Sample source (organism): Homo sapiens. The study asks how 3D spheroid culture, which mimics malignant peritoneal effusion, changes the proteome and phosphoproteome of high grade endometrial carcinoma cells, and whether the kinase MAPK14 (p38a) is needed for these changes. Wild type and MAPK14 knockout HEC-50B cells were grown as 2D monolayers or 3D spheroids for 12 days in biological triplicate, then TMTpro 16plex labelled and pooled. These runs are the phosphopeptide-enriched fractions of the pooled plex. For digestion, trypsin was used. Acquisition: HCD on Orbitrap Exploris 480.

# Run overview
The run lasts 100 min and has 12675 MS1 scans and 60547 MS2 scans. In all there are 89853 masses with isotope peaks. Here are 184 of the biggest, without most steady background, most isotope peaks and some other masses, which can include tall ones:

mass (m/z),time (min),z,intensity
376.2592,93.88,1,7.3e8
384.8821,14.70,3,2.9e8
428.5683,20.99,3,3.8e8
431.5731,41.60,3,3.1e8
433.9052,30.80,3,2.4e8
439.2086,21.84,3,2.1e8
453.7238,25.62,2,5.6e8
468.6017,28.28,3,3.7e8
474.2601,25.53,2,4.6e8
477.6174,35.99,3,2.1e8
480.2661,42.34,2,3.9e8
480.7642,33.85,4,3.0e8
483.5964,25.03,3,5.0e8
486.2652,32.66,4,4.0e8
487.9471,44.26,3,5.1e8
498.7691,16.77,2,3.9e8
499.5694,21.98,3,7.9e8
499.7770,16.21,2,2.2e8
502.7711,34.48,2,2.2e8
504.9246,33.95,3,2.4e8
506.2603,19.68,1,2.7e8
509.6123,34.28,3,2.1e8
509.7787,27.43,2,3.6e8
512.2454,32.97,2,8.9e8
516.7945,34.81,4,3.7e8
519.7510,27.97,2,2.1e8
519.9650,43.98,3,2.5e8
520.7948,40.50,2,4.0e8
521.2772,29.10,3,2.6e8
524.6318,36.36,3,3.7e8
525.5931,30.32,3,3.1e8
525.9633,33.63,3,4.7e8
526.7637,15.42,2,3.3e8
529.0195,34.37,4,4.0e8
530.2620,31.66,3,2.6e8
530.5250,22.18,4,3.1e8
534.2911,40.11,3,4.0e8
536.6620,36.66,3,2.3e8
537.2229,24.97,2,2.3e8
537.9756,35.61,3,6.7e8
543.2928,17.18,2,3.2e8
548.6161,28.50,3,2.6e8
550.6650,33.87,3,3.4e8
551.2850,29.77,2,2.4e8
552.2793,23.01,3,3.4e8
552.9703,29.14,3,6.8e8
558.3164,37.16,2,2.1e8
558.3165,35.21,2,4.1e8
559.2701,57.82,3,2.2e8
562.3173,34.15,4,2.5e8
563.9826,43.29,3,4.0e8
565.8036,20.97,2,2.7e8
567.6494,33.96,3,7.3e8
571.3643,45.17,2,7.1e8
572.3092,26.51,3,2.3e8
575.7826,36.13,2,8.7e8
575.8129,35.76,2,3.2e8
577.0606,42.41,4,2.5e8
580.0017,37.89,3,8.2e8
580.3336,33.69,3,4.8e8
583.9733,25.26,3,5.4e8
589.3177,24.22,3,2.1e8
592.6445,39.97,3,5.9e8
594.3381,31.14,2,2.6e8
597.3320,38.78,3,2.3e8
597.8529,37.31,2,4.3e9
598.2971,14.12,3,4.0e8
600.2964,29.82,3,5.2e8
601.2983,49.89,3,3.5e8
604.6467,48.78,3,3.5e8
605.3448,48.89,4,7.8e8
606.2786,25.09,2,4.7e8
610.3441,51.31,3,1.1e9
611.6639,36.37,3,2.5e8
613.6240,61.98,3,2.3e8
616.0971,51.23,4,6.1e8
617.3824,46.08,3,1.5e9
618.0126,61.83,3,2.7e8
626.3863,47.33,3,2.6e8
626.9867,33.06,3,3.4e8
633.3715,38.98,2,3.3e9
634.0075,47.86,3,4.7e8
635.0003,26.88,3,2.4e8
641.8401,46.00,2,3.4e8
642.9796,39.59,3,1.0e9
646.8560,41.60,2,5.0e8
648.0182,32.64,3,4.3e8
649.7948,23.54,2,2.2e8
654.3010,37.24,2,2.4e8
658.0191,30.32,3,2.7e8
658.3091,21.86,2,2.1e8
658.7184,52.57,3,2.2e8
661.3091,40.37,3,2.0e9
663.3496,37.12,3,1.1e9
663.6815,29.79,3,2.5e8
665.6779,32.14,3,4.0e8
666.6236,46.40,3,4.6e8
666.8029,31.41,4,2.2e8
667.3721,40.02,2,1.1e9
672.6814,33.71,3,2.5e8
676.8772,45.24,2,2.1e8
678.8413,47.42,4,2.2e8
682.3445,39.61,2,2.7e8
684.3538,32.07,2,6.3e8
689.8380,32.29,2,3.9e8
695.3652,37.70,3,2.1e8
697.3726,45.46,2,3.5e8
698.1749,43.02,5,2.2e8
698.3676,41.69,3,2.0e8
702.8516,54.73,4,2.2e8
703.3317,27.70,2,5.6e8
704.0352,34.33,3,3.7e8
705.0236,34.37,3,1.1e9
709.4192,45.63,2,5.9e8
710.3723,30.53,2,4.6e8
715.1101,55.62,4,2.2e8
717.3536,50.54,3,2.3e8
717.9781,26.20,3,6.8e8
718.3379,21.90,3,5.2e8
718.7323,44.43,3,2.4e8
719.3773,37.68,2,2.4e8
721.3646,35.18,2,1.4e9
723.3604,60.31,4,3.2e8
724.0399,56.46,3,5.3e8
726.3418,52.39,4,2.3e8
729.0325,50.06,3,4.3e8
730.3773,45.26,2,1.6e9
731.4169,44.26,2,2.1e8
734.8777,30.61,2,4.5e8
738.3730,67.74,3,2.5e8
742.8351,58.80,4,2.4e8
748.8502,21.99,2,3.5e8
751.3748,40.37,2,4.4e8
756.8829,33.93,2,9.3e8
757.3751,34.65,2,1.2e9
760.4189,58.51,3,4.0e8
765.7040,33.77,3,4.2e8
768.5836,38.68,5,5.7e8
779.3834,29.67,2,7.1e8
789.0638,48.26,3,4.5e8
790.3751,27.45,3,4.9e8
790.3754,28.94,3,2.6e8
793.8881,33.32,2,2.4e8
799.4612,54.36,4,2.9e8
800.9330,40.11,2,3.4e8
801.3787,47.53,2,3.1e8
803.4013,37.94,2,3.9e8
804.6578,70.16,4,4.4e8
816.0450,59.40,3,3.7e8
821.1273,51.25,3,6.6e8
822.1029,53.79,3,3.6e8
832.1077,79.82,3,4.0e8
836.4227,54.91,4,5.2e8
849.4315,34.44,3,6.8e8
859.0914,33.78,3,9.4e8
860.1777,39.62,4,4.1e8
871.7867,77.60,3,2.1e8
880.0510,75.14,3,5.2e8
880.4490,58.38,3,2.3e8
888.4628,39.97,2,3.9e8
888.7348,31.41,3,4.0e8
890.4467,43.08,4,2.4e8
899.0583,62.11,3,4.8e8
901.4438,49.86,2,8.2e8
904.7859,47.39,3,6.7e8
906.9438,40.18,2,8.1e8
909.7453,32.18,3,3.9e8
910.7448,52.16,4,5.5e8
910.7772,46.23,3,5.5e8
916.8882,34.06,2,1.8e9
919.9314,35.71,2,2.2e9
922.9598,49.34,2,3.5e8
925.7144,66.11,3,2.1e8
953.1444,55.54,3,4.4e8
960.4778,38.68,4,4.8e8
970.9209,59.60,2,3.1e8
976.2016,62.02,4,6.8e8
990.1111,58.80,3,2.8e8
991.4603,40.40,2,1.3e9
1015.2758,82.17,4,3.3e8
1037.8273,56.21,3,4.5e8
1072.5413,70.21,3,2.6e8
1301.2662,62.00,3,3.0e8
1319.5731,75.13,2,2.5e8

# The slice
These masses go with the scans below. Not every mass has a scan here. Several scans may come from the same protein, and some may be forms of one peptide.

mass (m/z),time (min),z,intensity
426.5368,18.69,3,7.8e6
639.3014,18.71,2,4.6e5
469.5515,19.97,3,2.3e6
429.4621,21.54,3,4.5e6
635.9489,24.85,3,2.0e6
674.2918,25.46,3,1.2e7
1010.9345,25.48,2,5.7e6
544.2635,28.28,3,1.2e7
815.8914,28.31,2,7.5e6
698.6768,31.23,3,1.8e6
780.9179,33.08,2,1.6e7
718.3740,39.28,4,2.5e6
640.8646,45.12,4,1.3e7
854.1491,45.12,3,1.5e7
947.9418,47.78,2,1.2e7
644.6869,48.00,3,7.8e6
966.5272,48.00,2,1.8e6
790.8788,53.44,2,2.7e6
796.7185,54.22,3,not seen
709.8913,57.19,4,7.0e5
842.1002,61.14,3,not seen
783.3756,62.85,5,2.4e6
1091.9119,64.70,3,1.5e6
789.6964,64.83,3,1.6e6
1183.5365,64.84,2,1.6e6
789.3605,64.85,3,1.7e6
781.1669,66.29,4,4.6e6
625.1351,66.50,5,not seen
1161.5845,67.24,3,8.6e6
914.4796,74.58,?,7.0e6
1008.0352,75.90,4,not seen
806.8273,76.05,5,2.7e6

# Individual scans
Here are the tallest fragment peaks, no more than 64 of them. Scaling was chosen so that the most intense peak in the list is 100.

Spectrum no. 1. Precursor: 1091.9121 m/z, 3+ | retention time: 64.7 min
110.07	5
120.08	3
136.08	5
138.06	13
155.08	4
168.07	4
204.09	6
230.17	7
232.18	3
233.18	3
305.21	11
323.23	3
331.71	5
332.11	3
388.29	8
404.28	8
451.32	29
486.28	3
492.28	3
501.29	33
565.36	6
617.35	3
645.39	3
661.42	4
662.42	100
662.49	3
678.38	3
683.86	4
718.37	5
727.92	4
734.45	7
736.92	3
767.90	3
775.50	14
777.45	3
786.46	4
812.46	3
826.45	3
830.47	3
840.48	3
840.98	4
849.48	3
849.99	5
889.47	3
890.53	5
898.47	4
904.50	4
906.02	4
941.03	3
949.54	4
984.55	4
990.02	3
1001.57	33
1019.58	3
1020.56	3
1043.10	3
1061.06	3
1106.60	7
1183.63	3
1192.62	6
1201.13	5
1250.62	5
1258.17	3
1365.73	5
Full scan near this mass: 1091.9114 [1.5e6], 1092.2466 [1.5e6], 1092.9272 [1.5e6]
Leading candidate: (tmtpro)-VSSRPST(ph)PGLSVVSGISATSEDIPNK(tmtpro) - 0.70 or (tmtpro)-VSSRPS(ph)TPGLSVVSGISATSEDIPNK(tmtpro) - 0.25
Fragment ions for the first candidate: 155.08 int PG | 305.21 cleaved tag | 331.71 y3++ | 332.11 int SED | 404.28 b1 | 451.32 y1 | 501.29 b7-H3PO4++ | 565.36 y2 | 645.39 y3-NH3 | 662.42 y3 | 678.38 b11-H3PO4++ | 683.86 b10++ | 718.37 b11-H2O++ | 727.92 b12-H3PO4++ | 734.45 b4 | 767.90 b12-H2O++ | 775.50 y4 | 777.45 b13-H3PO4++ | 826.45 b13++ | 849.48 b15-H3PO4++ | 849.99 b15-H3PO4++ isotope | 889.47 b15-H2O++ | 890.53 y5 | 898.47 b15++ | 906.02 b16-H3PO4++ | 949.54 b17-H3PO4++ | 990.02 b17-NH3++ | 1001.57 b7-H3PO4 | 1019.58 y6 | 1106.60 y7 | 1201.13 b22-H3PO4++ | 1365.73 y10

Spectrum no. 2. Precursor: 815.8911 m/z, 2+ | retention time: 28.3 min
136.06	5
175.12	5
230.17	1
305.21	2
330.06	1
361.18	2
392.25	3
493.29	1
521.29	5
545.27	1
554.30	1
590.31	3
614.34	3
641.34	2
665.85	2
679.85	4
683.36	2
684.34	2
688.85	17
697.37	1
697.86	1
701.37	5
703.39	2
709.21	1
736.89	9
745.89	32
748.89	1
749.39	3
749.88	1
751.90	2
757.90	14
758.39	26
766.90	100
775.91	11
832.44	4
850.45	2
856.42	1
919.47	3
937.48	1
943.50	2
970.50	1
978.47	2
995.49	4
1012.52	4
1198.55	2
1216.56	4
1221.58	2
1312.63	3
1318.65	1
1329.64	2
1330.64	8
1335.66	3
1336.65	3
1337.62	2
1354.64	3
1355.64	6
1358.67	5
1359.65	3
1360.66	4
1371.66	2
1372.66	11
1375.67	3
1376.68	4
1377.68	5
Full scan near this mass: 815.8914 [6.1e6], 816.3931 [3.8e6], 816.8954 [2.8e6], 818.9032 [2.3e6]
Leading candidate: (tmtpro)-SES(ph)LESPRGER - 0.98
Fragment ions: 175.12 y1 | 305.21 cleaved tag | 361.18 y3 | 392.25 b1 | 493.29 a2 | 521.29 b2 | 590.31 b3-H3PO4 | 614.34 y5 | 679.85 b10-H3PO4++ | 683.36 y6-H2O | 684.34 y6-NH3 | 701.37 y6 | 703.39 b4-H3PO4 | 766.90 precursor-H3PO4++ | 832.44 b5-H3PO4 | 919.47 b6-H3PO4 | 943.50 y8 | 1012.52 y9-H3PO4

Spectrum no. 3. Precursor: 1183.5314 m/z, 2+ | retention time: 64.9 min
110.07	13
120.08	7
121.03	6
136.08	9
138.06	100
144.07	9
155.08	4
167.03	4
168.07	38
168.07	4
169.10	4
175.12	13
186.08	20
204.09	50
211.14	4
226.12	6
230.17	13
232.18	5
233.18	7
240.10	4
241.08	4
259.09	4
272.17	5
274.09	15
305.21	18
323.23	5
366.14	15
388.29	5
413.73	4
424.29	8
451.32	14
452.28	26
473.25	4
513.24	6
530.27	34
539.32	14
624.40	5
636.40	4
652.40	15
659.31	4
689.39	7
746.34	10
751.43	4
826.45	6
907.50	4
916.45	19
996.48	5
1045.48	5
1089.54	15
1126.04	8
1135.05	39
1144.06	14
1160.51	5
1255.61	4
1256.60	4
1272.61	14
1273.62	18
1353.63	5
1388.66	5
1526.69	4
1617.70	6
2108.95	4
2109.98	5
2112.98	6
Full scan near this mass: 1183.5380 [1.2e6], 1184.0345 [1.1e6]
Leading candidate: (tmtpro)-FSLC(cam)S(ph)DNLEGISEGPSNR - 0.99
Fragment ions: 120.08 imm F | 175.12 y1 | 305.21 cleaved tag | 424.29 a1 | 452.28 b1 | 473.25 y4 | 513.24 y5-NH3 | 530.27 y5 | 539.32 b2 | 624.40 a3 | 652.40 b3 | 659.31 y6 | 746.34 y7 | 916.45 y9 | 996.48 b6-H3PO4 | 1045.48 y10 | 1255.61 y12-NH3 | 1272.61 y12 | 1273.62 y12 isotope

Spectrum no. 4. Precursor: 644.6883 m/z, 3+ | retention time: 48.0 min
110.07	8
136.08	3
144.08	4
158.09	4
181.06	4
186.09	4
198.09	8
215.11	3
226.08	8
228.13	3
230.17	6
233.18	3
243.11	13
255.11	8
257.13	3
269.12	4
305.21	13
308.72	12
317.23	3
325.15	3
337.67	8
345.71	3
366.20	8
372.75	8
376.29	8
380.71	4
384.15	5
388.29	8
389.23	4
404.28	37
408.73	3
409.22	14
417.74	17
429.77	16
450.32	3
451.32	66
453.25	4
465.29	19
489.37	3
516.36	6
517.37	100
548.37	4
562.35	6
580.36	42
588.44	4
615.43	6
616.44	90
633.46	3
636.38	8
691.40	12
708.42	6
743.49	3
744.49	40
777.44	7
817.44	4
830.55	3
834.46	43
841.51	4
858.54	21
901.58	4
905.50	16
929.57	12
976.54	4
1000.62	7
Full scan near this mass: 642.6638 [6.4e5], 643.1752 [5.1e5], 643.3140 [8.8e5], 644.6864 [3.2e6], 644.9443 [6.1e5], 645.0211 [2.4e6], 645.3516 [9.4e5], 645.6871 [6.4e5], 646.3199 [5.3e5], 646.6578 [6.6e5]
Leading candidate: (tmtpro)-VLVQNAAGS(ph)QEK(tmtpro) - 0.99
Fragment ions: 158.09 int NA-CO | 186.09 int NA | 215.11 int QN-CO | 228.13 int VQ | 243.11 int QN | 257.13 int NAA | 305.21 cleaved tag | 345.71 y3-H2O++ | 376.29 a1 | 389.23 y4-H3PO4++ | 404.28 b1 | 417.74 y5-H3PO4++ | 451.32 y1 | 453.25 y6-H3PO4++ | 489.37 a2 | 517.37 b2 | 562.35 y2-H2O | 580.36 y2 | 588.44 a3 | 616.44 b3 | 691.40 y3-NH3 | 708.42 y3 | 744.49 b4 | 777.44 y4-H3PO4 | 830.55 a5 | 834.46 y5-H3PO4 | 841.51 b5-NH3 | 858.54 b5 | 901.58 a6 | 905.50 y6-H3PO4 | 929.57 b6 | 976.54 y7-H3PO4 | 1000.62 b7

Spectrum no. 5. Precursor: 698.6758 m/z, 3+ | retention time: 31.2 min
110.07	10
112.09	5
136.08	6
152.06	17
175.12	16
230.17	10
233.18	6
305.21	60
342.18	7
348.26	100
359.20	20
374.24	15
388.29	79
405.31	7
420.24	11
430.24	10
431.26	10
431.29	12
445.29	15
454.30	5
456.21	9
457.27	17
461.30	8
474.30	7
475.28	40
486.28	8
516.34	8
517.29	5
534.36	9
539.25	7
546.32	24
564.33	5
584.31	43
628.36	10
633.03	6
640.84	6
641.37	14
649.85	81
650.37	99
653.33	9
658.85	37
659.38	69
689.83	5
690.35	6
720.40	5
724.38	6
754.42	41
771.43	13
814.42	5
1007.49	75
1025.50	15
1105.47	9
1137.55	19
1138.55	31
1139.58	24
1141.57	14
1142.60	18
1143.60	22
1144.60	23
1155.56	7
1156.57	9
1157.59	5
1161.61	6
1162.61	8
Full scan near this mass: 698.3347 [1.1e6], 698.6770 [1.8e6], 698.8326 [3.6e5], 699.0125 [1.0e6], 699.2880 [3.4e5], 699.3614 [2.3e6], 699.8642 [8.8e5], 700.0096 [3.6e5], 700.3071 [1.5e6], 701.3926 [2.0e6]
Leading candidate: (tmtpro)-S(ph)SSHSSRSPNPRASPR - 0.45 or other - 0.55
Fragment ions: 110.07 imm H | 112.09 imm R-NH3 | 175.12 y1 | 305.21 cleaved tag | 342.18 y3-NH3 | 359.20 y3 | 430.24 y4

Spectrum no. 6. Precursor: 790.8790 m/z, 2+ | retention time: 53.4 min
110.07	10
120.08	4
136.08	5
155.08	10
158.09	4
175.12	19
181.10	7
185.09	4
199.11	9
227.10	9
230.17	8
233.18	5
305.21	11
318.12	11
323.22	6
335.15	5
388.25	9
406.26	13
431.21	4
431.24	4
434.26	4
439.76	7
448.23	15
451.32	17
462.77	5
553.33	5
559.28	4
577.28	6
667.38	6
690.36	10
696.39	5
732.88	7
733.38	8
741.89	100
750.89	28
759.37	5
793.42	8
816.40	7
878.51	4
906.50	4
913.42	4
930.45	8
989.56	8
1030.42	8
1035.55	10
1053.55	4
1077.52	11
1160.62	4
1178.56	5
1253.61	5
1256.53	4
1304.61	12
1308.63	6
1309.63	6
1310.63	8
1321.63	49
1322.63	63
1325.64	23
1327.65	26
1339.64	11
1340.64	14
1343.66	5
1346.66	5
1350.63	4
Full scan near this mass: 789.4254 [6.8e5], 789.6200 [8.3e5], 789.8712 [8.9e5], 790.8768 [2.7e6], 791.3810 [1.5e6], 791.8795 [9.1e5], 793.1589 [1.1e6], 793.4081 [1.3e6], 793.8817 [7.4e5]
Leading candidate: (tmtpro)-TFNGS(ph)IELC(cam)R - 0.99
Fragment ions: 120.08 imm F | 158.09 y1-NH3 | 175.12 y1 | 305.21 cleaved tag | 318.12 y2-NH3 | 335.15 y2 | 406.26 b1 | 431.21 y3-NH3 | 448.23 y3 | 553.33 b2 | 577.28 y4 | 667.38 b3 | 690.36 y5 | 741.89 precursor-H3PO4++ | 793.42 b5-H3PO4 | 816.40 y7-H3PO4 | 906.50 b6-H3PO4 | 930.45 y8-H3PO4 | 1035.55 b7-H3PO4 | 1077.52 y9-H3PO4

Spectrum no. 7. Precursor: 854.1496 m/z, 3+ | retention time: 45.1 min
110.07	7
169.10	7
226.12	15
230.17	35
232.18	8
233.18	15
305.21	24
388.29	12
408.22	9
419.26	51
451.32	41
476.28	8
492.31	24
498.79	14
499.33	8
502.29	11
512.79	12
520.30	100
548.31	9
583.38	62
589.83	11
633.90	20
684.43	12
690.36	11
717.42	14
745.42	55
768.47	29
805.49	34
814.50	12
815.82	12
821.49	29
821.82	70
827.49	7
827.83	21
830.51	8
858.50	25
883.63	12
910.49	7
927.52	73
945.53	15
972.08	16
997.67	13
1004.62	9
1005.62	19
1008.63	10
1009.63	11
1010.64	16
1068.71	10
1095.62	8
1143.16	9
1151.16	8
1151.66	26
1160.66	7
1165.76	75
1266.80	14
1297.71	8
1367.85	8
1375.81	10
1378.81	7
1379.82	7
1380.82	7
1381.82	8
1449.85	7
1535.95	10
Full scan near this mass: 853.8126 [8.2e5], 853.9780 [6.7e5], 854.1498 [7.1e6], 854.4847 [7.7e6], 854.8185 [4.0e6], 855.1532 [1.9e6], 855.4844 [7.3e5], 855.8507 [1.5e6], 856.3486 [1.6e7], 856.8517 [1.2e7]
Leading candidate: (tmtpro)-NTPQLS(ph)PATTPANK(tmtpro)K(tmtpro) - 0.99
Fragment ions: 169.10 int PA | 226.12 int PQ | 305.21 cleaved tag | 419.26 b1 | 451.32 y1 | 492.31 a2 | 499.33 y3++ | 502.29 b2-H2O | 520.30 b2 | 583.38 y5++ | 633.90 y6++ | 684.43 y7++ | 717.42 a4 | 745.42 b4 | 768.47 y9++ | 821.49 precursor-H3PO4+++ | 821.82 precursor-H3PO4+++ isotope | 830.51 a5 | 858.50 b5 | 883.63 y2 | 927.52 b6-H3PO4 | 972.08 y13-H3PO4++ | 997.67 y3 | 1068.71 y4 | 1095.62 b8-H3PO4 | 1165.76 y5 | 1266.80 y6 | 1297.71 b10-H3PO4 | 1367.85 y7 | 1535.95 y9

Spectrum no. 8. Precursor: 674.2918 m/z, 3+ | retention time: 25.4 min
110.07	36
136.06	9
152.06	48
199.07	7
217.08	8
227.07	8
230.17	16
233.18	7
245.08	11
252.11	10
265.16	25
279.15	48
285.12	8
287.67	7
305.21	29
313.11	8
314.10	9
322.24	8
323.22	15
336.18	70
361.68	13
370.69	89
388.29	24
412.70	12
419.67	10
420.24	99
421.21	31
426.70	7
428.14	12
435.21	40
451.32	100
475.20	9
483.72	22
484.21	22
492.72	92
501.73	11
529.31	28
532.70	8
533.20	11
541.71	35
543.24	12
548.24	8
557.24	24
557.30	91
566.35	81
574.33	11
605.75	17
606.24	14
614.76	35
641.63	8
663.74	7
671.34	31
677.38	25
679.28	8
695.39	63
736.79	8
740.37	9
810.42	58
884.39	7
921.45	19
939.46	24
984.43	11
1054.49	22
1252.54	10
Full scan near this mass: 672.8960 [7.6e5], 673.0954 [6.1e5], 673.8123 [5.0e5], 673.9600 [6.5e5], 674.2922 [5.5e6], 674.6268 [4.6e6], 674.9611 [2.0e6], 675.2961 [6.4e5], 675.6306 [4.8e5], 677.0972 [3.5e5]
Leading candidate: (tmtpro)-DHNS(ph)EDEDEDK(tmtpro) - 0.99
Fragment ions: 110.07 imm H | 217.08 int ED-CO | 227.07 int ED-H2O | 245.08 int ED | 252.11 int HN | 279.15 b2++ | 305.21 cleaved tag | 336.18 b3++ | 370.69 b4-H3PO4++ | 419.67 b4++ | 420.24 b1 | 435.21 b5-H3PO4++ | 451.32 y1 | 492.72 b6-H3PO4++ | 529.31 a2 | 532.70 b6-H2O++ | 533.20 b6-NH3++ | 541.71 b6++ | 557.24 b7-H3PO4++ | 557.30 b2 | 566.35 y2 | 614.76 b8-H3PO4++ | 641.63 precursor-H3PO4+++ | 663.74 b8++ | 671.34 b3 | 677.38 y3-H2O | 679.28 b9-H3PO4++ | 695.39 y3 | 736.79 b10-H3PO4++ | 740.37 b4-H3PO4 | 810.42 y4 | 921.45 y5-H2O | 939.46 y5 | 984.43 b6-H3PO4 | 1054.49 y6 | 1252.54 y8-H3PO4

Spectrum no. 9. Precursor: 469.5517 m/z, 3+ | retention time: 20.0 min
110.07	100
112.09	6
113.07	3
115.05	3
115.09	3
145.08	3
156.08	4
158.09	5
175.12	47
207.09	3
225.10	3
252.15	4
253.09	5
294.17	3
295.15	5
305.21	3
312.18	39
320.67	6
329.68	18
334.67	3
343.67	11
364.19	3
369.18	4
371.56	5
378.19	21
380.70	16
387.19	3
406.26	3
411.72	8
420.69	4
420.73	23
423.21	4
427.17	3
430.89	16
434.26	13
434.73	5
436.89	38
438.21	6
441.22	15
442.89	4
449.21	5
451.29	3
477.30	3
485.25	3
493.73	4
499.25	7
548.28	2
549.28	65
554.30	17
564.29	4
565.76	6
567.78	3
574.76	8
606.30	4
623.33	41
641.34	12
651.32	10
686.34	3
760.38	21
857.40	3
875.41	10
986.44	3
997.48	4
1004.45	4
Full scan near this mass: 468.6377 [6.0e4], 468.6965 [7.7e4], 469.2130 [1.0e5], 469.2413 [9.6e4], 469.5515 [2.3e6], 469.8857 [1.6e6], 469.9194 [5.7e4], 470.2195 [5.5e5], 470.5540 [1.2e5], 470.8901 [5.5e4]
Leading candidate: (tmtpro)-EDHS(ph)LEHR - 0.99
Fragment ions: 110.07 imm H | 112.09 imm R-NH3 | 158.09 y1-NH3 | 175.12 y1 | 225.10 int DH-CO | 253.09 int DH | 294.17 y2-H2O | 295.15 y2-NH3 | 305.21 cleaved tag | 312.18 y2 | 334.67 b3-H2O++ | 343.67 b3++ | 378.19 b4-H3PO4++ | 380.70 y6-H3PO4++ | 406.26 a1 | 423.21 y3-H2O | 427.17 b4++ | 434.26 b1 | 434.73 b5-H3PO4++ | 436.89 precursor-H3PO4+++ | 438.21 y7-H3PO4++ | 441.22 y3 | 499.25 b6-H3PO4++ | 549.28 b2 | 554.30 y4 | 567.78 b7-H3PO4++ | 623.33 y5-H3PO4 | 686.34 b3 | 760.38 y6-H3PO4 | 875.41 y7-H3PO4 | 997.48 b6-H3PO4

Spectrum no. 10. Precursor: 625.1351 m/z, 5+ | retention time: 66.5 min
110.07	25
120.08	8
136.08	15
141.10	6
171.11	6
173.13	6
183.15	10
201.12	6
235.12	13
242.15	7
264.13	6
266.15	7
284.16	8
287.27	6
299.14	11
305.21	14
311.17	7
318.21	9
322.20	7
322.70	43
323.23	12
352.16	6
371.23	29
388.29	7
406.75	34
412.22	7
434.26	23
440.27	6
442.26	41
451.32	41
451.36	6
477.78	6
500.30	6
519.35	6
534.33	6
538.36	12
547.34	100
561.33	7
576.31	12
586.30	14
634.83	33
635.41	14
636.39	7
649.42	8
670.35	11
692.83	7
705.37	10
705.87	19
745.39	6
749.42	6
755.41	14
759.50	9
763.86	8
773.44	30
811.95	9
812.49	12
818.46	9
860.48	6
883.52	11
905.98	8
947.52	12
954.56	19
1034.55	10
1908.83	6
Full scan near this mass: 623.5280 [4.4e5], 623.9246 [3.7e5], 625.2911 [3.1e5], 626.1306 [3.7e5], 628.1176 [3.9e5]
Leading candidate: (tmtpro)-ELPPAAAIGATSLVAAPHSSSSS(ph)PSK(tmtpro) - 0.30 or (tmtpro)-ELPPAAAIGATSLVAAPHS(ph)SSSSPSK(tmtpro) - 0.25 or (tmtpro)-ELPPAAAIGATSLVAAPHSS(ph)SSSPSK(tmtpro) - 0.15 or (tmtpro)-ELPPAAAIGATSLVAAPHSSS(ph)SSPSK(tmtpro) - 0.10 or other - 0.20
Fragment ions for the first candidate: 110.07 imm H | 242.15 int AIG | 266.15 int PPA | 305.21 cleaved tag | 311.17 int PAAA | 318.21 y3++ | 371.23 int SLVA | 434.26 b1 | 451.32 y1 | 519.35 a2 | 538.36 y2 | 547.34 b2 | 635.41 y3 | 692.83 y10++ | 763.86 y12++ | 812.49 b5 | 883.52 b6 | 954.56 b7

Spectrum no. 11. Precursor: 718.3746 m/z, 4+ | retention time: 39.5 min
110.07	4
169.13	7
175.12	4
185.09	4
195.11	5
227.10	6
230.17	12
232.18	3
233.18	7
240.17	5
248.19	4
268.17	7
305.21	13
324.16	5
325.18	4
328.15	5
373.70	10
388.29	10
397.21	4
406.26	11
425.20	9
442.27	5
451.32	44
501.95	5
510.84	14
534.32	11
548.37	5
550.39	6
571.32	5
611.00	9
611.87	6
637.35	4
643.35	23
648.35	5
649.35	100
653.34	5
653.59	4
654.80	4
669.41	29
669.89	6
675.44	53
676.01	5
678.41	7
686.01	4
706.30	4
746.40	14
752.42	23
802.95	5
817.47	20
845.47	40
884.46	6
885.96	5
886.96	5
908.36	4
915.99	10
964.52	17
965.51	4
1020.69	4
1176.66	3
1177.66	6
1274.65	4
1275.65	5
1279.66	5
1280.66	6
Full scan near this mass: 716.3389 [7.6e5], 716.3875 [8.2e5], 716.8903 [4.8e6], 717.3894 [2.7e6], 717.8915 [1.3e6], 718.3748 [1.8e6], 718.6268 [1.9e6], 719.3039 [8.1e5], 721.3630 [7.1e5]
Leading candidate: (tmtpro)-TQDPVPPETPS(ph)DSDHK(tmtpro)K(tmtpro) - 0.85 or (tmtpro)-TQDPVPPET(ph)PSDSDHK(tmtpro)K(tmtpro) - 0.10
Fragment ions for the first candidate: 110.07 imm H | 195.11 int PP | 227.10 int PE | 305.21 cleaved tag | 324.16 int PPE | 328.15 int PET | 406.26 b1 | 425.20 int PPET | 451.32 y1 | 510.84 y3++ | 534.32 b2 | 611.87 y5++ | 649.35 b3 | 676.01 y12+++ | 746.40 b4 | 752.42 y8-H3PO4++ | 802.95 y9-H3PO4++ | 817.47 a5 | 845.47 b5 | 915.99 y11-H3PO4++ | 964.52 y12-H3PO4++ | 1020.69 y3

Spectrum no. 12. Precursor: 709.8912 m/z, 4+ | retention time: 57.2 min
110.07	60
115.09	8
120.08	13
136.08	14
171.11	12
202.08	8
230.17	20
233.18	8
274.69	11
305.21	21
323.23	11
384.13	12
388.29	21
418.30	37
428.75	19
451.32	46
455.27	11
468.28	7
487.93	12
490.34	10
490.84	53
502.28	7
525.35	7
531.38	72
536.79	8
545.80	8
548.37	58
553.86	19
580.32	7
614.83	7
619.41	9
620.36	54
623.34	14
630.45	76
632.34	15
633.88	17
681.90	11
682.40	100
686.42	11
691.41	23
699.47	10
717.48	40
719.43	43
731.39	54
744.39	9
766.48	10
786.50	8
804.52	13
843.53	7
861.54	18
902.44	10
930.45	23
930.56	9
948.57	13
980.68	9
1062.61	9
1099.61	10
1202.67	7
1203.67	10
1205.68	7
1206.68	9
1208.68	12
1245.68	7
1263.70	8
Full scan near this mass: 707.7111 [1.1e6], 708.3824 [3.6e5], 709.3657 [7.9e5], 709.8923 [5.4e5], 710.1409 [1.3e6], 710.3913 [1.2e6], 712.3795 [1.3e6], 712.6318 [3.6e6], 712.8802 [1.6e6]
Leading candidate: (tmtpro)-ISDVHFSVK(tmtpro)PSASASS(ph)PK(tmtpro) - 0.55 or (tmtpro)-ISDVHFSVK(tmtpro)PSASAS(ph)SPK(tmtpro) - 0.10 or (tmtpro)-ISDVHFSVK(tmtpro)PS(ph)ASASSPK(tmtpro) - 0.10 or (tmtpro)-ISDVHFS(ph)VK(tmtpro)PSASASSPK(tmtpro) - 0.10 or other - 0.15
Fragment ions for the first candidate: 110.07 imm H | 120.08 imm F | 274.69 y2++ | 305.21 cleaved tag | 418.30 b1 | 428.75 b5++ | 451.32 y1 | 502.28 b6++ | 536.79 b7-H2O++ | 545.80 b7++ | 548.37 y2 | 619.41 int SVK(tmtpro) | 620.36 b3 | 719.43 b4 | 766.48 int FSVK(tmtpro)

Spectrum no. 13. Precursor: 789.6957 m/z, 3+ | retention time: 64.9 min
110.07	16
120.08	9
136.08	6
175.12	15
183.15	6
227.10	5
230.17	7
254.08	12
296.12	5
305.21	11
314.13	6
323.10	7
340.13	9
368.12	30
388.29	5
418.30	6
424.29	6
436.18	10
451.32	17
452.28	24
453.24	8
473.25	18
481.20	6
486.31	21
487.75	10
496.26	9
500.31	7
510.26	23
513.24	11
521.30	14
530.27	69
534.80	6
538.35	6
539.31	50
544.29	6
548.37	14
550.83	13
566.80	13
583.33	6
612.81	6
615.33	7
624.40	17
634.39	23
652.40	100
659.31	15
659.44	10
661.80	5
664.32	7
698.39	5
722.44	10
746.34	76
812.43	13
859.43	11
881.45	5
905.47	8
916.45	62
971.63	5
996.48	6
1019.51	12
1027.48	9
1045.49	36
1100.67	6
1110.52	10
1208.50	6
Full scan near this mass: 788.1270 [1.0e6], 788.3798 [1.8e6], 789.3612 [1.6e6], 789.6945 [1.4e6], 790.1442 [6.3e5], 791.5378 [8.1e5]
Leading candidate: (tmtpro)-FSLC(cam)S(ph)DNLEGISEGPSNR isolated at M+1 - 0.99
Fragment ions: 120.08 imm F | 175.12 y1 | 305.21 cleaved tag | 424.29 a1 | 452.28 b1 | 473.25 y4 | 513.24 y5-NH3 | 521.30 b2-H2O | 530.27 y5 | 539.31 b2 | 624.40 a3 | 634.39 b3-H2O | 652.40 b3 | 659.31 y6 | 746.34 y7 | 812.43 b4 | 859.43 y8 | 881.45 b5-H3PO4 | 916.45 y9 | 996.48 b6-H3PO4 | 1027.48 y10-H2O | 1045.49 y10 | 1110.52 b7-H3PO4 | 1208.50 b7

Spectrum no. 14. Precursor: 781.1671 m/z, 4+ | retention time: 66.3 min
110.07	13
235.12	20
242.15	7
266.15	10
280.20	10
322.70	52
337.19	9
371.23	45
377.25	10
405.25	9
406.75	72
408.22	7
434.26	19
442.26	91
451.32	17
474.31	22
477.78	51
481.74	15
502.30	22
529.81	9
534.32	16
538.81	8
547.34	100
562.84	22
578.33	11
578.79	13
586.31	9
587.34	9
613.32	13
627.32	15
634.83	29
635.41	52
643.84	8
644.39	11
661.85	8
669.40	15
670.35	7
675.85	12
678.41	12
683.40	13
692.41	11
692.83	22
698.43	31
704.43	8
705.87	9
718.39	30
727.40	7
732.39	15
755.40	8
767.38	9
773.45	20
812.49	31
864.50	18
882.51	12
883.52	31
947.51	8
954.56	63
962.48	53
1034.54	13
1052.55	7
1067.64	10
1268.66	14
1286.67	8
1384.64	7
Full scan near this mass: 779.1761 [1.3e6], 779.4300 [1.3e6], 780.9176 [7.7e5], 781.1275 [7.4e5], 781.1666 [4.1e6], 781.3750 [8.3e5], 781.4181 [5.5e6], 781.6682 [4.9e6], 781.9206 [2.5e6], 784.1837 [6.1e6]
Leading candidate: (tmtpro)-ELPPAAAIGATSLVAAPHSSSSS(ph)PSK(tmtpro) - 0.60 or (tmtpro)-ELPPAAAIGATSLVAAPHS(ph)SSSSPSK(tmtpro) - 0.10 or (tmtpro)-ELPPAAAIGATSLVAAPHSSS(ph)SSPSK(tmtpro) - 0.05 or (tmtpro)-ELPPAAAIGATSLVAAPHSS(ph)SSSPSK(tmtpro) - 0.05 or other - 0.20
Fragment ions for the first candidate: 110.07 imm H | 242.15 int AIG | 266.15 int PPA | 337.19 int PPAA | 371.23 int SLVA | 408.22 int PPAAA | 434.26 b1 | 451.32 y1 | 547.34 b2 | 635.41 y3 | 643.84 y10-H3PO4++ | 644.39 b3 | 692.83 y10++ | 704.43 y4-H3PO4 | 812.49 b5 | 883.52 b6 | 954.56 b7 | 1052.55 y8-H3PO4 | 1067.64 b8 | 1286.67 y10-H3PO4 | 1384.64 y10

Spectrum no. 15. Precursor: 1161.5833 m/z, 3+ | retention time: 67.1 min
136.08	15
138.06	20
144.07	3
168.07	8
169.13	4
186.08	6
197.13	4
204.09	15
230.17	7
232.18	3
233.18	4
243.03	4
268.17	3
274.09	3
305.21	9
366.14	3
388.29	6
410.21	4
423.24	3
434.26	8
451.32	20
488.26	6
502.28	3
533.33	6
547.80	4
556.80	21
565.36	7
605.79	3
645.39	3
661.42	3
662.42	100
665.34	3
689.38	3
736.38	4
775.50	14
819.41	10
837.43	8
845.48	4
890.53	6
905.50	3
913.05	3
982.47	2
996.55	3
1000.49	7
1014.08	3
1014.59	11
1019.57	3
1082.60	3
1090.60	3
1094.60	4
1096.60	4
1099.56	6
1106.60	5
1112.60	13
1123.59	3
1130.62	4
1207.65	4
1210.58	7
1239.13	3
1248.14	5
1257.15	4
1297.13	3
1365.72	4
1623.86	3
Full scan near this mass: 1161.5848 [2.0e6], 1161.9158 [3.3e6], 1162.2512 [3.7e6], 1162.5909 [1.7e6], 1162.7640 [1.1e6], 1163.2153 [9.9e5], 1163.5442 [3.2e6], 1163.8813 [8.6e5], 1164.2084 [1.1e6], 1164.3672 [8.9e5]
Leading candidate: (tmtpro)-EVSS(ph)RPST(ph)PGLSVVSGISATSEDIPNK(tmtpro) - 0.20 or (tmtpro)-EVS(ph)SRPST(ph)PGLSVVSGISATSEDIPNK(tmtpro) - 0.15 or (tmtpro)-EVSS(ph)RPSTPGLSVVS(ph)GISATSEDIPNK(tmtpro) - 0.10 or (tmtpro)-EVSS(ph)RPSTPGLS(ph)VVSGISATSEDIPNK(tmtpro) - 0.10 or other - 0.45
Fragment ions for the first candidate: 268.17 int PGL | 305.21 cleaved tag | 423.24 b5-H3PO4++ | 434.26 b1 | 451.32 y1 | 533.33 b2 | 565.36 y2 | 605.79 b8-H3PO4++ | 645.39 y3-NH3 | 662.42 y3 | 689.38 b4-H3PO4 | 775.50 y4 | 845.48 b5-H3PO4 | 890.53 y5 | 1019.57 y6 | 1106.60 y7 | 1207.65 y8 | 1210.58 b8-H3PO4 | 1365.72 y10

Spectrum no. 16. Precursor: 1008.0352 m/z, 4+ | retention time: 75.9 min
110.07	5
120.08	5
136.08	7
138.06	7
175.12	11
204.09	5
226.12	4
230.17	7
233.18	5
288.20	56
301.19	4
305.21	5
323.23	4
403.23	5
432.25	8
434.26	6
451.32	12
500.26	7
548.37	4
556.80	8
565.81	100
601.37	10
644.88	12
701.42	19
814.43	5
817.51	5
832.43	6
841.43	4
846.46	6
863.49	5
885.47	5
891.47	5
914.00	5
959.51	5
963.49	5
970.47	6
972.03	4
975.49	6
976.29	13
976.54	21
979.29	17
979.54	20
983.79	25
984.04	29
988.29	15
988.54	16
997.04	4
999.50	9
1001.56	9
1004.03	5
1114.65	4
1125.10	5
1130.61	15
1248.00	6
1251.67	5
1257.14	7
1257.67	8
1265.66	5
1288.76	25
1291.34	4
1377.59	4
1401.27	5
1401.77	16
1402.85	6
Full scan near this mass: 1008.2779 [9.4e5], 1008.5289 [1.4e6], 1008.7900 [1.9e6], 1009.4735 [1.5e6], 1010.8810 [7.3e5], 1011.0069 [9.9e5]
Leading candidate: (tmtpro)-EVSSRPST(ph)PGLSVVSGISATSEDIPNK(tmtpro)IEDLR - 0.70 or (tmtpro)-EVSSRPS(ph)TPGLSVVSGISATSEDIPNK(tmtpro)IEDLR - 0.15
Fragment ions for the first candidate: 175.12 y1 | 288.20 y2 | 305.21 cleaved tag | 403.23 y3 | 432.25 b5++ | 434.26 b1 | 565.81 b8-H3PO4++ | 644.88 y8++ | 701.42 y9++ | 832.43 b13-H2O++ | 841.43 b13++ | 846.46 b5-NH3 | 863.49 b5 | 914.00 b16-H3PO4++ | 1001.56 int PNK(tmtpro)IED | 1125.10 y18++ | 1130.61 b8-H3PO4 | 1265.66 b23-H3PO4++ | 1288.76 y8 | 1401.27 y24++ | 1401.77 y24++ isotope

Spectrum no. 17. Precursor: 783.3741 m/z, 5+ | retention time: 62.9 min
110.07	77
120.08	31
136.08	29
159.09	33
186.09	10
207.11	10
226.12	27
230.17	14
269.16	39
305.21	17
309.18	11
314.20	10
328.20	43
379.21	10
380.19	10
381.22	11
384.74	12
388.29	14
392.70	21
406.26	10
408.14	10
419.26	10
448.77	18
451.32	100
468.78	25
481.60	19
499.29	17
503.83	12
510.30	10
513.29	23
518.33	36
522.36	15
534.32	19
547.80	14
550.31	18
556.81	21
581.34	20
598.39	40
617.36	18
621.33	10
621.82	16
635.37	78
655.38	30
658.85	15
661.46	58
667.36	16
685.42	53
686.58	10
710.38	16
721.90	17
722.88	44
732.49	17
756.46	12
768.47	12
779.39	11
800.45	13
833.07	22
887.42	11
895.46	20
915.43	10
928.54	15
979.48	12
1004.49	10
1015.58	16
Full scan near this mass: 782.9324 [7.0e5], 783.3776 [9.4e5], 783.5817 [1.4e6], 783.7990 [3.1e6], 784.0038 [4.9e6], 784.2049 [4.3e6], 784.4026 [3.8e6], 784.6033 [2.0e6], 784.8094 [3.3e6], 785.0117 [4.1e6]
Leading candidate: (tmtpro)-NVHIQESFGQWANTHRDDGYTEQGQEALQHL - 0.90
Fragment ions: 110.07 imm H | 120.08 imm F | 136.08 imm Y | 159.09 imm W | 186.09 int GQ | 269.16 y2 | 305.21 cleaved tag | 328.20 b3++ | 379.21 y3-H2O | 380.19 y3-NH3 | 384.74 b4++ | 419.26 b1 | 448.77 b5++ | 510.30 y4 | 513.29 b6++ | 518.33 b2 | 547.80 b7-H2O++ | 556.81 b7++ | 581.34 y5 | 621.33 b8-H2O++ | 621.82 b8-NH3++ | 655.38 b3 | 658.85 b9++ | 710.38 y6 | 722.88 b10++ | 768.47 b4 | 833.07 b19+++ | 887.42 b20+++ | 895.46 y8

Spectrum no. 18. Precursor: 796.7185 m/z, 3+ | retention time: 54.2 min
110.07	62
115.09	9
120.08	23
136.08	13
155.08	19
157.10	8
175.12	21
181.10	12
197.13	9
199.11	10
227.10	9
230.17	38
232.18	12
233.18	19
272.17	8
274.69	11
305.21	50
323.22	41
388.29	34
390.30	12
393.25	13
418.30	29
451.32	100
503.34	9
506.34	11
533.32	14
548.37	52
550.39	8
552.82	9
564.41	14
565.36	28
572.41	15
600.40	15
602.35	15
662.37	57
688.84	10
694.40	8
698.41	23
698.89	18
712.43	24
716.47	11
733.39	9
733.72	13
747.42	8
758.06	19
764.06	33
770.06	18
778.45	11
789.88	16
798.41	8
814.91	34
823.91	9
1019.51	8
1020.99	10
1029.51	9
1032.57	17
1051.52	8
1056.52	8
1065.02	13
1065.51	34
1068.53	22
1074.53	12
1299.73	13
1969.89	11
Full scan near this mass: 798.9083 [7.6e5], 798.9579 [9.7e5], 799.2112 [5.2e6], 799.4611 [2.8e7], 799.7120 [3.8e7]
Leading candidate: (tmtpro)-IEDLRSEC(cam)S(ph)SDFGGK(tmtpro) - 0.45 or (tmtpro)-IEDLRS(ph)EC(cam)SSDFGGK(tmtpro) - 0.40 or (tmtpro)-IEDLRSEC(cam)SS(ph)DFGGK(tmtpro) - 0.05
Fragment ions for the first candidate: 120.08 imm F | 305.21 cleaved tag | 390.30 a1 | 418.30 b1 | 451.32 y1 | 565.36 y3 | 662.37 b3 | 688.84 b9-H3PO4++ | 712.43 y4 | 764.06 precursor-H3PO4+++ | 789.88 b11-H3PO4++ | 814.91 y12-H3PO4++

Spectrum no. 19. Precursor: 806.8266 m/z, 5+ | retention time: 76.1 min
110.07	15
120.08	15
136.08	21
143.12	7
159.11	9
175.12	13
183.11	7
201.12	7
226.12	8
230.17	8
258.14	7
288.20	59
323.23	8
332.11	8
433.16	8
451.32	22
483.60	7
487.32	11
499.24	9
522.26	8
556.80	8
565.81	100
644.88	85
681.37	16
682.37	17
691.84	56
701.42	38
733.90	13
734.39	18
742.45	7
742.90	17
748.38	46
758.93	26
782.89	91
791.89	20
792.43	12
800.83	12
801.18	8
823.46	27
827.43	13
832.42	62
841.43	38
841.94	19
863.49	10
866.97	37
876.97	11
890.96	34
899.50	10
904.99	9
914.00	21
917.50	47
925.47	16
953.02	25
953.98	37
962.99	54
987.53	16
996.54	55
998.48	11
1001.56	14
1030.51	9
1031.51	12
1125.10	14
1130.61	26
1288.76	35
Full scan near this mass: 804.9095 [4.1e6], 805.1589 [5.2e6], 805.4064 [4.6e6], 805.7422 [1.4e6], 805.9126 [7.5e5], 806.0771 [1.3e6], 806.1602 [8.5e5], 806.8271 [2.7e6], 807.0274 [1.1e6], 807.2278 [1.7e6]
Leading candidate: (tmtpro)-EVSSRPST(ph)PGLSVVSGISATSEDIPNK(tmtpro)IEDLR isolated at M+1 - 0.50 or (tmtpro)-EVSSRPS(ph)TPGLSVVSGISATSEDIPNK(tmtpro)IEDLR isolated at M+1 - 0.40 or (tmtpro)-EVS(ph)SRPSTPGLSVVSGISATSEDIPNK(tmtpro)IEDLR isolated at M+1 - 0.05
Fragment ions for the first candidate: 175.12 y1 | 183.11 int LS-H2O | 201.12 int LS | 258.14 int GLS | 288.20 y2 | 332.11 int SED | 433.16 int TSED | 565.81 b8-H3PO4++ | 644.88 y8++ | 691.84 b10++ | 701.42 y9++ | 742.90 b12-H3PO4++ | 748.38 b11++ | 758.93 y10++ | 782.89 b12-H2O++ | 791.89 b12++ | 792.43 b13-H3PO4++ | 823.46 y11++ | 832.42 b13-H2O++ | 841.43 b13++ | 863.49 b5 | 866.97 y12++ | 890.96 b14++ | 914.00 b16-H3PO4++ | 917.50 y13++ | 925.47 b15-H2O++ | 953.02 y14++ | 953.98 b16-H2O++ | 962.99 b16++ | 987.53 y15-H2O++ | 996.54 y15++ | 1001.56 int PNK(tmtpro)IED | 1125.10 y18++ | 1130.61 b8-H3PO4 | 1288.76 y8

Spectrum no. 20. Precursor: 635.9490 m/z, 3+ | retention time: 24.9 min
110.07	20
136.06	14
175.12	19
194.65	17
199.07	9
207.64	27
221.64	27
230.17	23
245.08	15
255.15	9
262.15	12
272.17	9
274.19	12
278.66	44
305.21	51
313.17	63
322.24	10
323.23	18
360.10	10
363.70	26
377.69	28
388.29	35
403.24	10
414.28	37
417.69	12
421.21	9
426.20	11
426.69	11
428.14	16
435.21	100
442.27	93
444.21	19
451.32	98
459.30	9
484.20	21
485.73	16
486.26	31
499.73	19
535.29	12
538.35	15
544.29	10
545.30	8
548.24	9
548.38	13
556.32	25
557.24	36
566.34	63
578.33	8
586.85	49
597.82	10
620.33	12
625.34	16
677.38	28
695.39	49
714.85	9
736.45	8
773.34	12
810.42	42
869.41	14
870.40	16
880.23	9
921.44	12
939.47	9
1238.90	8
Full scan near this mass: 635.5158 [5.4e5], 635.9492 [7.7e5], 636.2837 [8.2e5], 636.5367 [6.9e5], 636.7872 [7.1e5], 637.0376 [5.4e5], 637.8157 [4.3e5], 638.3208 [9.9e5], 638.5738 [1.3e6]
Compared with scan 8, this peptide measures about 115.03 Da lighter. Recurring here: that scan's y1, y2, y3, y4 and y5. Shifted by that mass, divided by the ion's charge: that scan's b2 to 442.27 (b1 here), b2++ to 221.64 (b1++ here), b3 to 556.32 (b2 here), b3++ to 278.66 (b2++ here), b6++ to 484.20 (b5++ here).
Leading candidate: (tmtpro)-HNS(ph)EDEDEDK(tmtpro) - 0.99
Fragment ions: 110.07 imm H | 221.64 b1++ | 245.08 int ED | 278.66 b2++ | 305.21 cleaved tag | 313.17 b3-H3PO4++ | 360.10 int DED | 377.69 b4-H3PO4++ | 414.28 a1 | 435.21 b5-H3PO4++ | 442.27 b1 | 451.32 y1 | 484.20 b5++ | 499.73 b6-H3PO4++ | 556.32 b2 | 557.24 b7-H3PO4++ | 566.34 y2 | 625.34 b3-H3PO4 | 677.38 y3-H2O | 695.39 y3 | 810.42 y4 | 869.41 b5-H3PO4 | 921.44 y5-H2O | 939.47 y5

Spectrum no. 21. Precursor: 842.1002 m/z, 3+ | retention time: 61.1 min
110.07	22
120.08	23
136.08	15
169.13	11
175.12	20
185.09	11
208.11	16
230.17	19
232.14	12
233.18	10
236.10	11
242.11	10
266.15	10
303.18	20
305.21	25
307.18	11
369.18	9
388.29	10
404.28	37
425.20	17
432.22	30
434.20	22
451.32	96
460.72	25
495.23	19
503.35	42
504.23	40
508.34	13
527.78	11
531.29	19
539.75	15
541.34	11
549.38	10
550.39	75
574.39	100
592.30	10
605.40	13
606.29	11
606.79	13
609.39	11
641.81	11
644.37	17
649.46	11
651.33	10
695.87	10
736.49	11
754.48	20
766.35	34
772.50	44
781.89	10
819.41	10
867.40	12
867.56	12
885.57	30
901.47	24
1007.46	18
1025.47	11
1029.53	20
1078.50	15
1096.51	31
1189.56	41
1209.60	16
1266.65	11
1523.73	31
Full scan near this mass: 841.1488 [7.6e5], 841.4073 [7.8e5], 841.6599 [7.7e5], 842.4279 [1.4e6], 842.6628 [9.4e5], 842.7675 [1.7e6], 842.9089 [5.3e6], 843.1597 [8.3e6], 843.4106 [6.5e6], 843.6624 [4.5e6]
Leading candidate: (tmtpro)-VVAPTISS(ph)PVC(cam)QEQLVEAGR - 0.85 or (tmtpro)-VVAPTIS(ph)SPVC(cam)QEQLVEAGR - 0.15
Fragment ions for the first candidate: 175.12 y1 | 232.14 y2 | 266.15 y5++ | 303.18 y3 | 305.21 cleaved tag | 404.28 b1 | 432.22 y4 | 503.35 b2 | 531.29 y5 | 574.39 b3 | 644.37 y6 | 754.48 b5-H2O | 867.56 b6-H2O | 885.57 b6 | 901.47 y8 | 1029.53 y9 | 1189.56 y10

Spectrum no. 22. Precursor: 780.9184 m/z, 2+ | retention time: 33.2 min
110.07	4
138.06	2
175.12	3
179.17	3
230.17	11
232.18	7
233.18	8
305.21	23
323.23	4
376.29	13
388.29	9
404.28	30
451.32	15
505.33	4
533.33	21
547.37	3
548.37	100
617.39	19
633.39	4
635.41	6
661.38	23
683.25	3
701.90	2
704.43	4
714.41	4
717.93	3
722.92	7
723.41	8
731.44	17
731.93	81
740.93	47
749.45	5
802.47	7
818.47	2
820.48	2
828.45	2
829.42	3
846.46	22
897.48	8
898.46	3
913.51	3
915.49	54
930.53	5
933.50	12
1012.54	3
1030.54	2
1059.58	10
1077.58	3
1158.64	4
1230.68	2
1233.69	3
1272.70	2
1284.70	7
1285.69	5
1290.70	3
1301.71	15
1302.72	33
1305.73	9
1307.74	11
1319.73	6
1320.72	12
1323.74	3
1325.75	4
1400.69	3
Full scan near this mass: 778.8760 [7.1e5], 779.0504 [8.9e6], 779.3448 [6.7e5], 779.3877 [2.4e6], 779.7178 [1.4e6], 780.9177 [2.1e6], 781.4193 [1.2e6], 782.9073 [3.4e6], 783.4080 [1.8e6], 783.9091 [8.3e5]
Leading candidate: (tmtpro)-VEQANS(ph)PK(tmtpro) - 0.99
Fragment ions: 305.21 cleaved tag | 376.29 a1 | 404.28 b1 | 451.32 y1 | 505.33 a2 | 533.33 b2 | 548.37 y2 | 617.39 y3-H3PO4 | 633.39 a3 | 661.38 b3 | 714.41 b4-H2O | 731.44 y4-H3PO4 | 731.93 precursor-H3PO4++ | 802.47 y5-H3PO4 | 818.47 a5 | 828.45 b5-H2O | 829.42 y4 | 846.46 b5 | 915.49 b6-H3PO4 | 930.53 y6-H3PO4 | 1012.54 b7-H3PO4 | 1059.58 y7-H3PO4

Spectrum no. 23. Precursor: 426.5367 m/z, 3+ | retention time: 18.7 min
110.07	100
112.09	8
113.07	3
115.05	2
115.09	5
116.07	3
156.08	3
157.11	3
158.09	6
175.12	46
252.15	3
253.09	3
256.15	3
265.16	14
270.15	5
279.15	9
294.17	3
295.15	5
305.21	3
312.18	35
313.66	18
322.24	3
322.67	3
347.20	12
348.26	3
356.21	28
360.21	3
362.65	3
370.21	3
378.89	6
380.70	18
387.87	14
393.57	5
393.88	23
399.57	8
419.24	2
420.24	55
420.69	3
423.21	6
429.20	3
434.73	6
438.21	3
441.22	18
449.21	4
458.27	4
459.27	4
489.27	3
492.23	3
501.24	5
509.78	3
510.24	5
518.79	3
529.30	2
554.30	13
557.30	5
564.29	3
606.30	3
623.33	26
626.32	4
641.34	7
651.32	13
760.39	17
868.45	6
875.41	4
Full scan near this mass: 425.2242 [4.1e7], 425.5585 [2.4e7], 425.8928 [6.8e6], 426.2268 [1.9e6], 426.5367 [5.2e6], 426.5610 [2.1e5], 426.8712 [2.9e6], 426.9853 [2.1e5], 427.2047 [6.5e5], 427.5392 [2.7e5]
Relative to scan 9, this peptide measures about 129.04 Da lighter. Recurring here: scan 9's y1, y2, y3 and y4. Moved by the same mass, divided by the ion's charge: scan 9's b2 to 420.24 (b1 here), b3 to 557.30 (b2 here), b3++ to 279.15 (b2++ here), b4++ to 362.65 (b3++ here).
Leading candidate: (tmtpro)-DHS(ph)LEHR - 0.99
Fragment ions: 110.07 imm H | 112.09 imm R-NH3 | 157.11 y1-H2O | 158.09 y1-NH3 | 175.12 y1 | 270.15 b2-H2O++ | 279.15 b2++ | 294.17 y2-H2O | 295.15 y2-NH3 | 305.21 cleaved tag | 312.18 y2 | 313.66 b3-H3PO4++ | 362.65 b3++ | 370.21 b4-H3PO4++ | 380.70 y6-H3PO4++ | 393.88 precursor-H3PO4+++ | 420.24 b1 | 423.21 y3-H2O | 434.73 b5-H3PO4++ | 441.22 y3 | 529.30 a2 | 554.30 y4 | 557.30 b2 | 623.33 y5-H3PO4 | 626.32 b3-H3PO4 | 760.39 y6-H3PO4 | 868.45 b5-H3PO4

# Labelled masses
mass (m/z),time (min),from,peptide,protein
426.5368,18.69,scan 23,(tmtpro)-DHS(ph)LEHR,GABARAPL2
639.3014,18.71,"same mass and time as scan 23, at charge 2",(tmtpro)-DHS(ph)LEHR,GABARAPL2
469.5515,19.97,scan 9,(tmtpro)-EDHS(ph)LEHR,GABARAPL2
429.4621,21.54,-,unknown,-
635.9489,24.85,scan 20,(tmtpro)-HNS(ph)EDEDEDK(tmtpro),SLU7
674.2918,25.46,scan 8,(tmtpro)-DHNS(ph)EDEDEDK(tmtpro),SLU7
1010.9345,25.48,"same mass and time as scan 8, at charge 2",(tmtpro)-DHNS(ph)EDEDEDK(tmtpro),SLU7
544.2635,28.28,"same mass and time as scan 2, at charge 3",(tmtpro)-SES(ph)LESPRGER,ARHGEF2
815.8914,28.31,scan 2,(tmtpro)-SES(ph)LESPRGER,ARHGEF2
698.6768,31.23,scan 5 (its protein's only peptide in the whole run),(tmtpro)-S(ph)SSHSSRSPNPRASPR (only a guess),"SRRM4, if the peptide is right (rests on one peptide)"
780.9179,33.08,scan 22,(tmtpro)-VEQANS(ph)PK(tmtpro),SLU7
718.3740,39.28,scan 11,(tmtpro)-TQDPVPPETPS(ph)DSDHK(tmtpro)K(tmtpro) (site uncertain),MED19
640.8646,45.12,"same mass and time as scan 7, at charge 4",(tmtpro)-NTPQLS(ph)PATTPANK(tmtpro)K(tmtpro),GAPVD1
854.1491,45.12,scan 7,(tmtpro)-NTPQLS(ph)PATTPANK(tmtpro)K(tmtpro),GAPVD1
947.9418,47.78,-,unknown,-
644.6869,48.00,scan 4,(tmtpro)-VLVQNAAGS(ph)QEK(tmtpro),TLN1
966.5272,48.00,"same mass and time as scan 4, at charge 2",(tmtpro)-VLVQNAAGS(ph)QEK(tmtpro),TLN1
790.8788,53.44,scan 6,(tmtpro)-TFNGS(ph)IELC(cam)R,ARHGEF2
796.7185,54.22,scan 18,(tmtpro)-IEDLRSEC(cam)S(ph)SDFGGK(tmtpro) (site uncertain),GAPVD1
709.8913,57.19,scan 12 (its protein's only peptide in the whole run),(tmtpro)-ISDVHFSVK(tmtpro)PSASASS(ph)PK(tmtpro) (site uncertain),CBX6 (rests on one peptide)
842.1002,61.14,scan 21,(tmtpro)-VVAPTISS(ph)PVC(cam)QEQLVEAGR (site uncertain),TLN1
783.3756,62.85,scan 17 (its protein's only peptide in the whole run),(tmtpro)-NVHIQESFGQWANTHRDDGYTEQGQEALQHL,RILPL1 (rests on one peptide)
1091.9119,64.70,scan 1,(tmtpro)-VSSRPST(ph)PGLSVVSGISATSEDIPNK(tmtpro) (site uncertain),GAPVD1
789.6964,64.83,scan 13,(tmtpro)-FSLC(cam)S(ph)DNLEGISEGPSNR isolated at M+1,GAPVD1
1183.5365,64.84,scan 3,(tmtpro)-FSLC(cam)S(ph)DNLEGISEGPSNR,GAPVD1
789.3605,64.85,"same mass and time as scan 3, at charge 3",(tmtpro)-FSLC(cam)S(ph)DNLEGISEGPSNR,GAPVD1
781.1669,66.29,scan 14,(tmtpro)-ELPPAAAIGATSLVAAPHSSSSS(ph)PSK(tmtpro) (site uncertain),GAPVD1
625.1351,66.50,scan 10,(tmtpro)-ELPPAAAIGATSLVAAPHSSSSS(ph)PSK(tmtpro) (only a guess),"GAPVD1, if the peptide is right"
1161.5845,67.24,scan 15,(tmtpro)-EVSS(ph)RPST(ph)PGLSVVSGISATSEDIPNK(tmtpro) (only a guess),"GAPVD1, if the peptide is right"
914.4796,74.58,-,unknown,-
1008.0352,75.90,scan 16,(tmtpro)-EVSSRPST(ph)PGLSVVSGISATSEDIPNK(tmtpro)IEDLR (site uncertain),GAPVD1
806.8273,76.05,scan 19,(tmtpro)-EVSSRPST(ph)PGLSVVSGISATSEDIPNK(tmtpro)IEDLR isolated at M+1 (site uncertain),GAPVD1

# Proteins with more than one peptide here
- Scans 1, 3, 7, 13, 14, 16, 18 and 19: 6 peptides of GTPase-activating protein and VPS9 domain-containing protein 1 (GAPVD1, Q14C86). These scans cover residues 461-475, 565-582, 755-796 and 928-953 of its 1478 residues. Scans 10 and 15 may belong here too.
- Scans 2 and 6: 2 peptides of Rho guanine nucleotide exchange factor 2 (ARHGEF2, Q92974). These scans cover residues 643-653 and 707-716 of its 986 residues.
- Scans 4 and 21: 2 peptides of Talin-1 (TLN1, Q9Y490). These scans cover residues 722-741 and 2032-2043 of its 2541 residues.
- Scans 8, 20 and 22: 3 peptides of Pre-mRNA-splicing factor SLU7 (SLU7, O95391). These scans cover residues 210-217 and 232-242 of its 586 residues.
- Scans 9 and 23: 2 peptides of Gamma-aminobutyric acid receptor-associated protein-like 2 (GABARAPL2, P60520). These scans cover residues 7-14 of its 117 residues.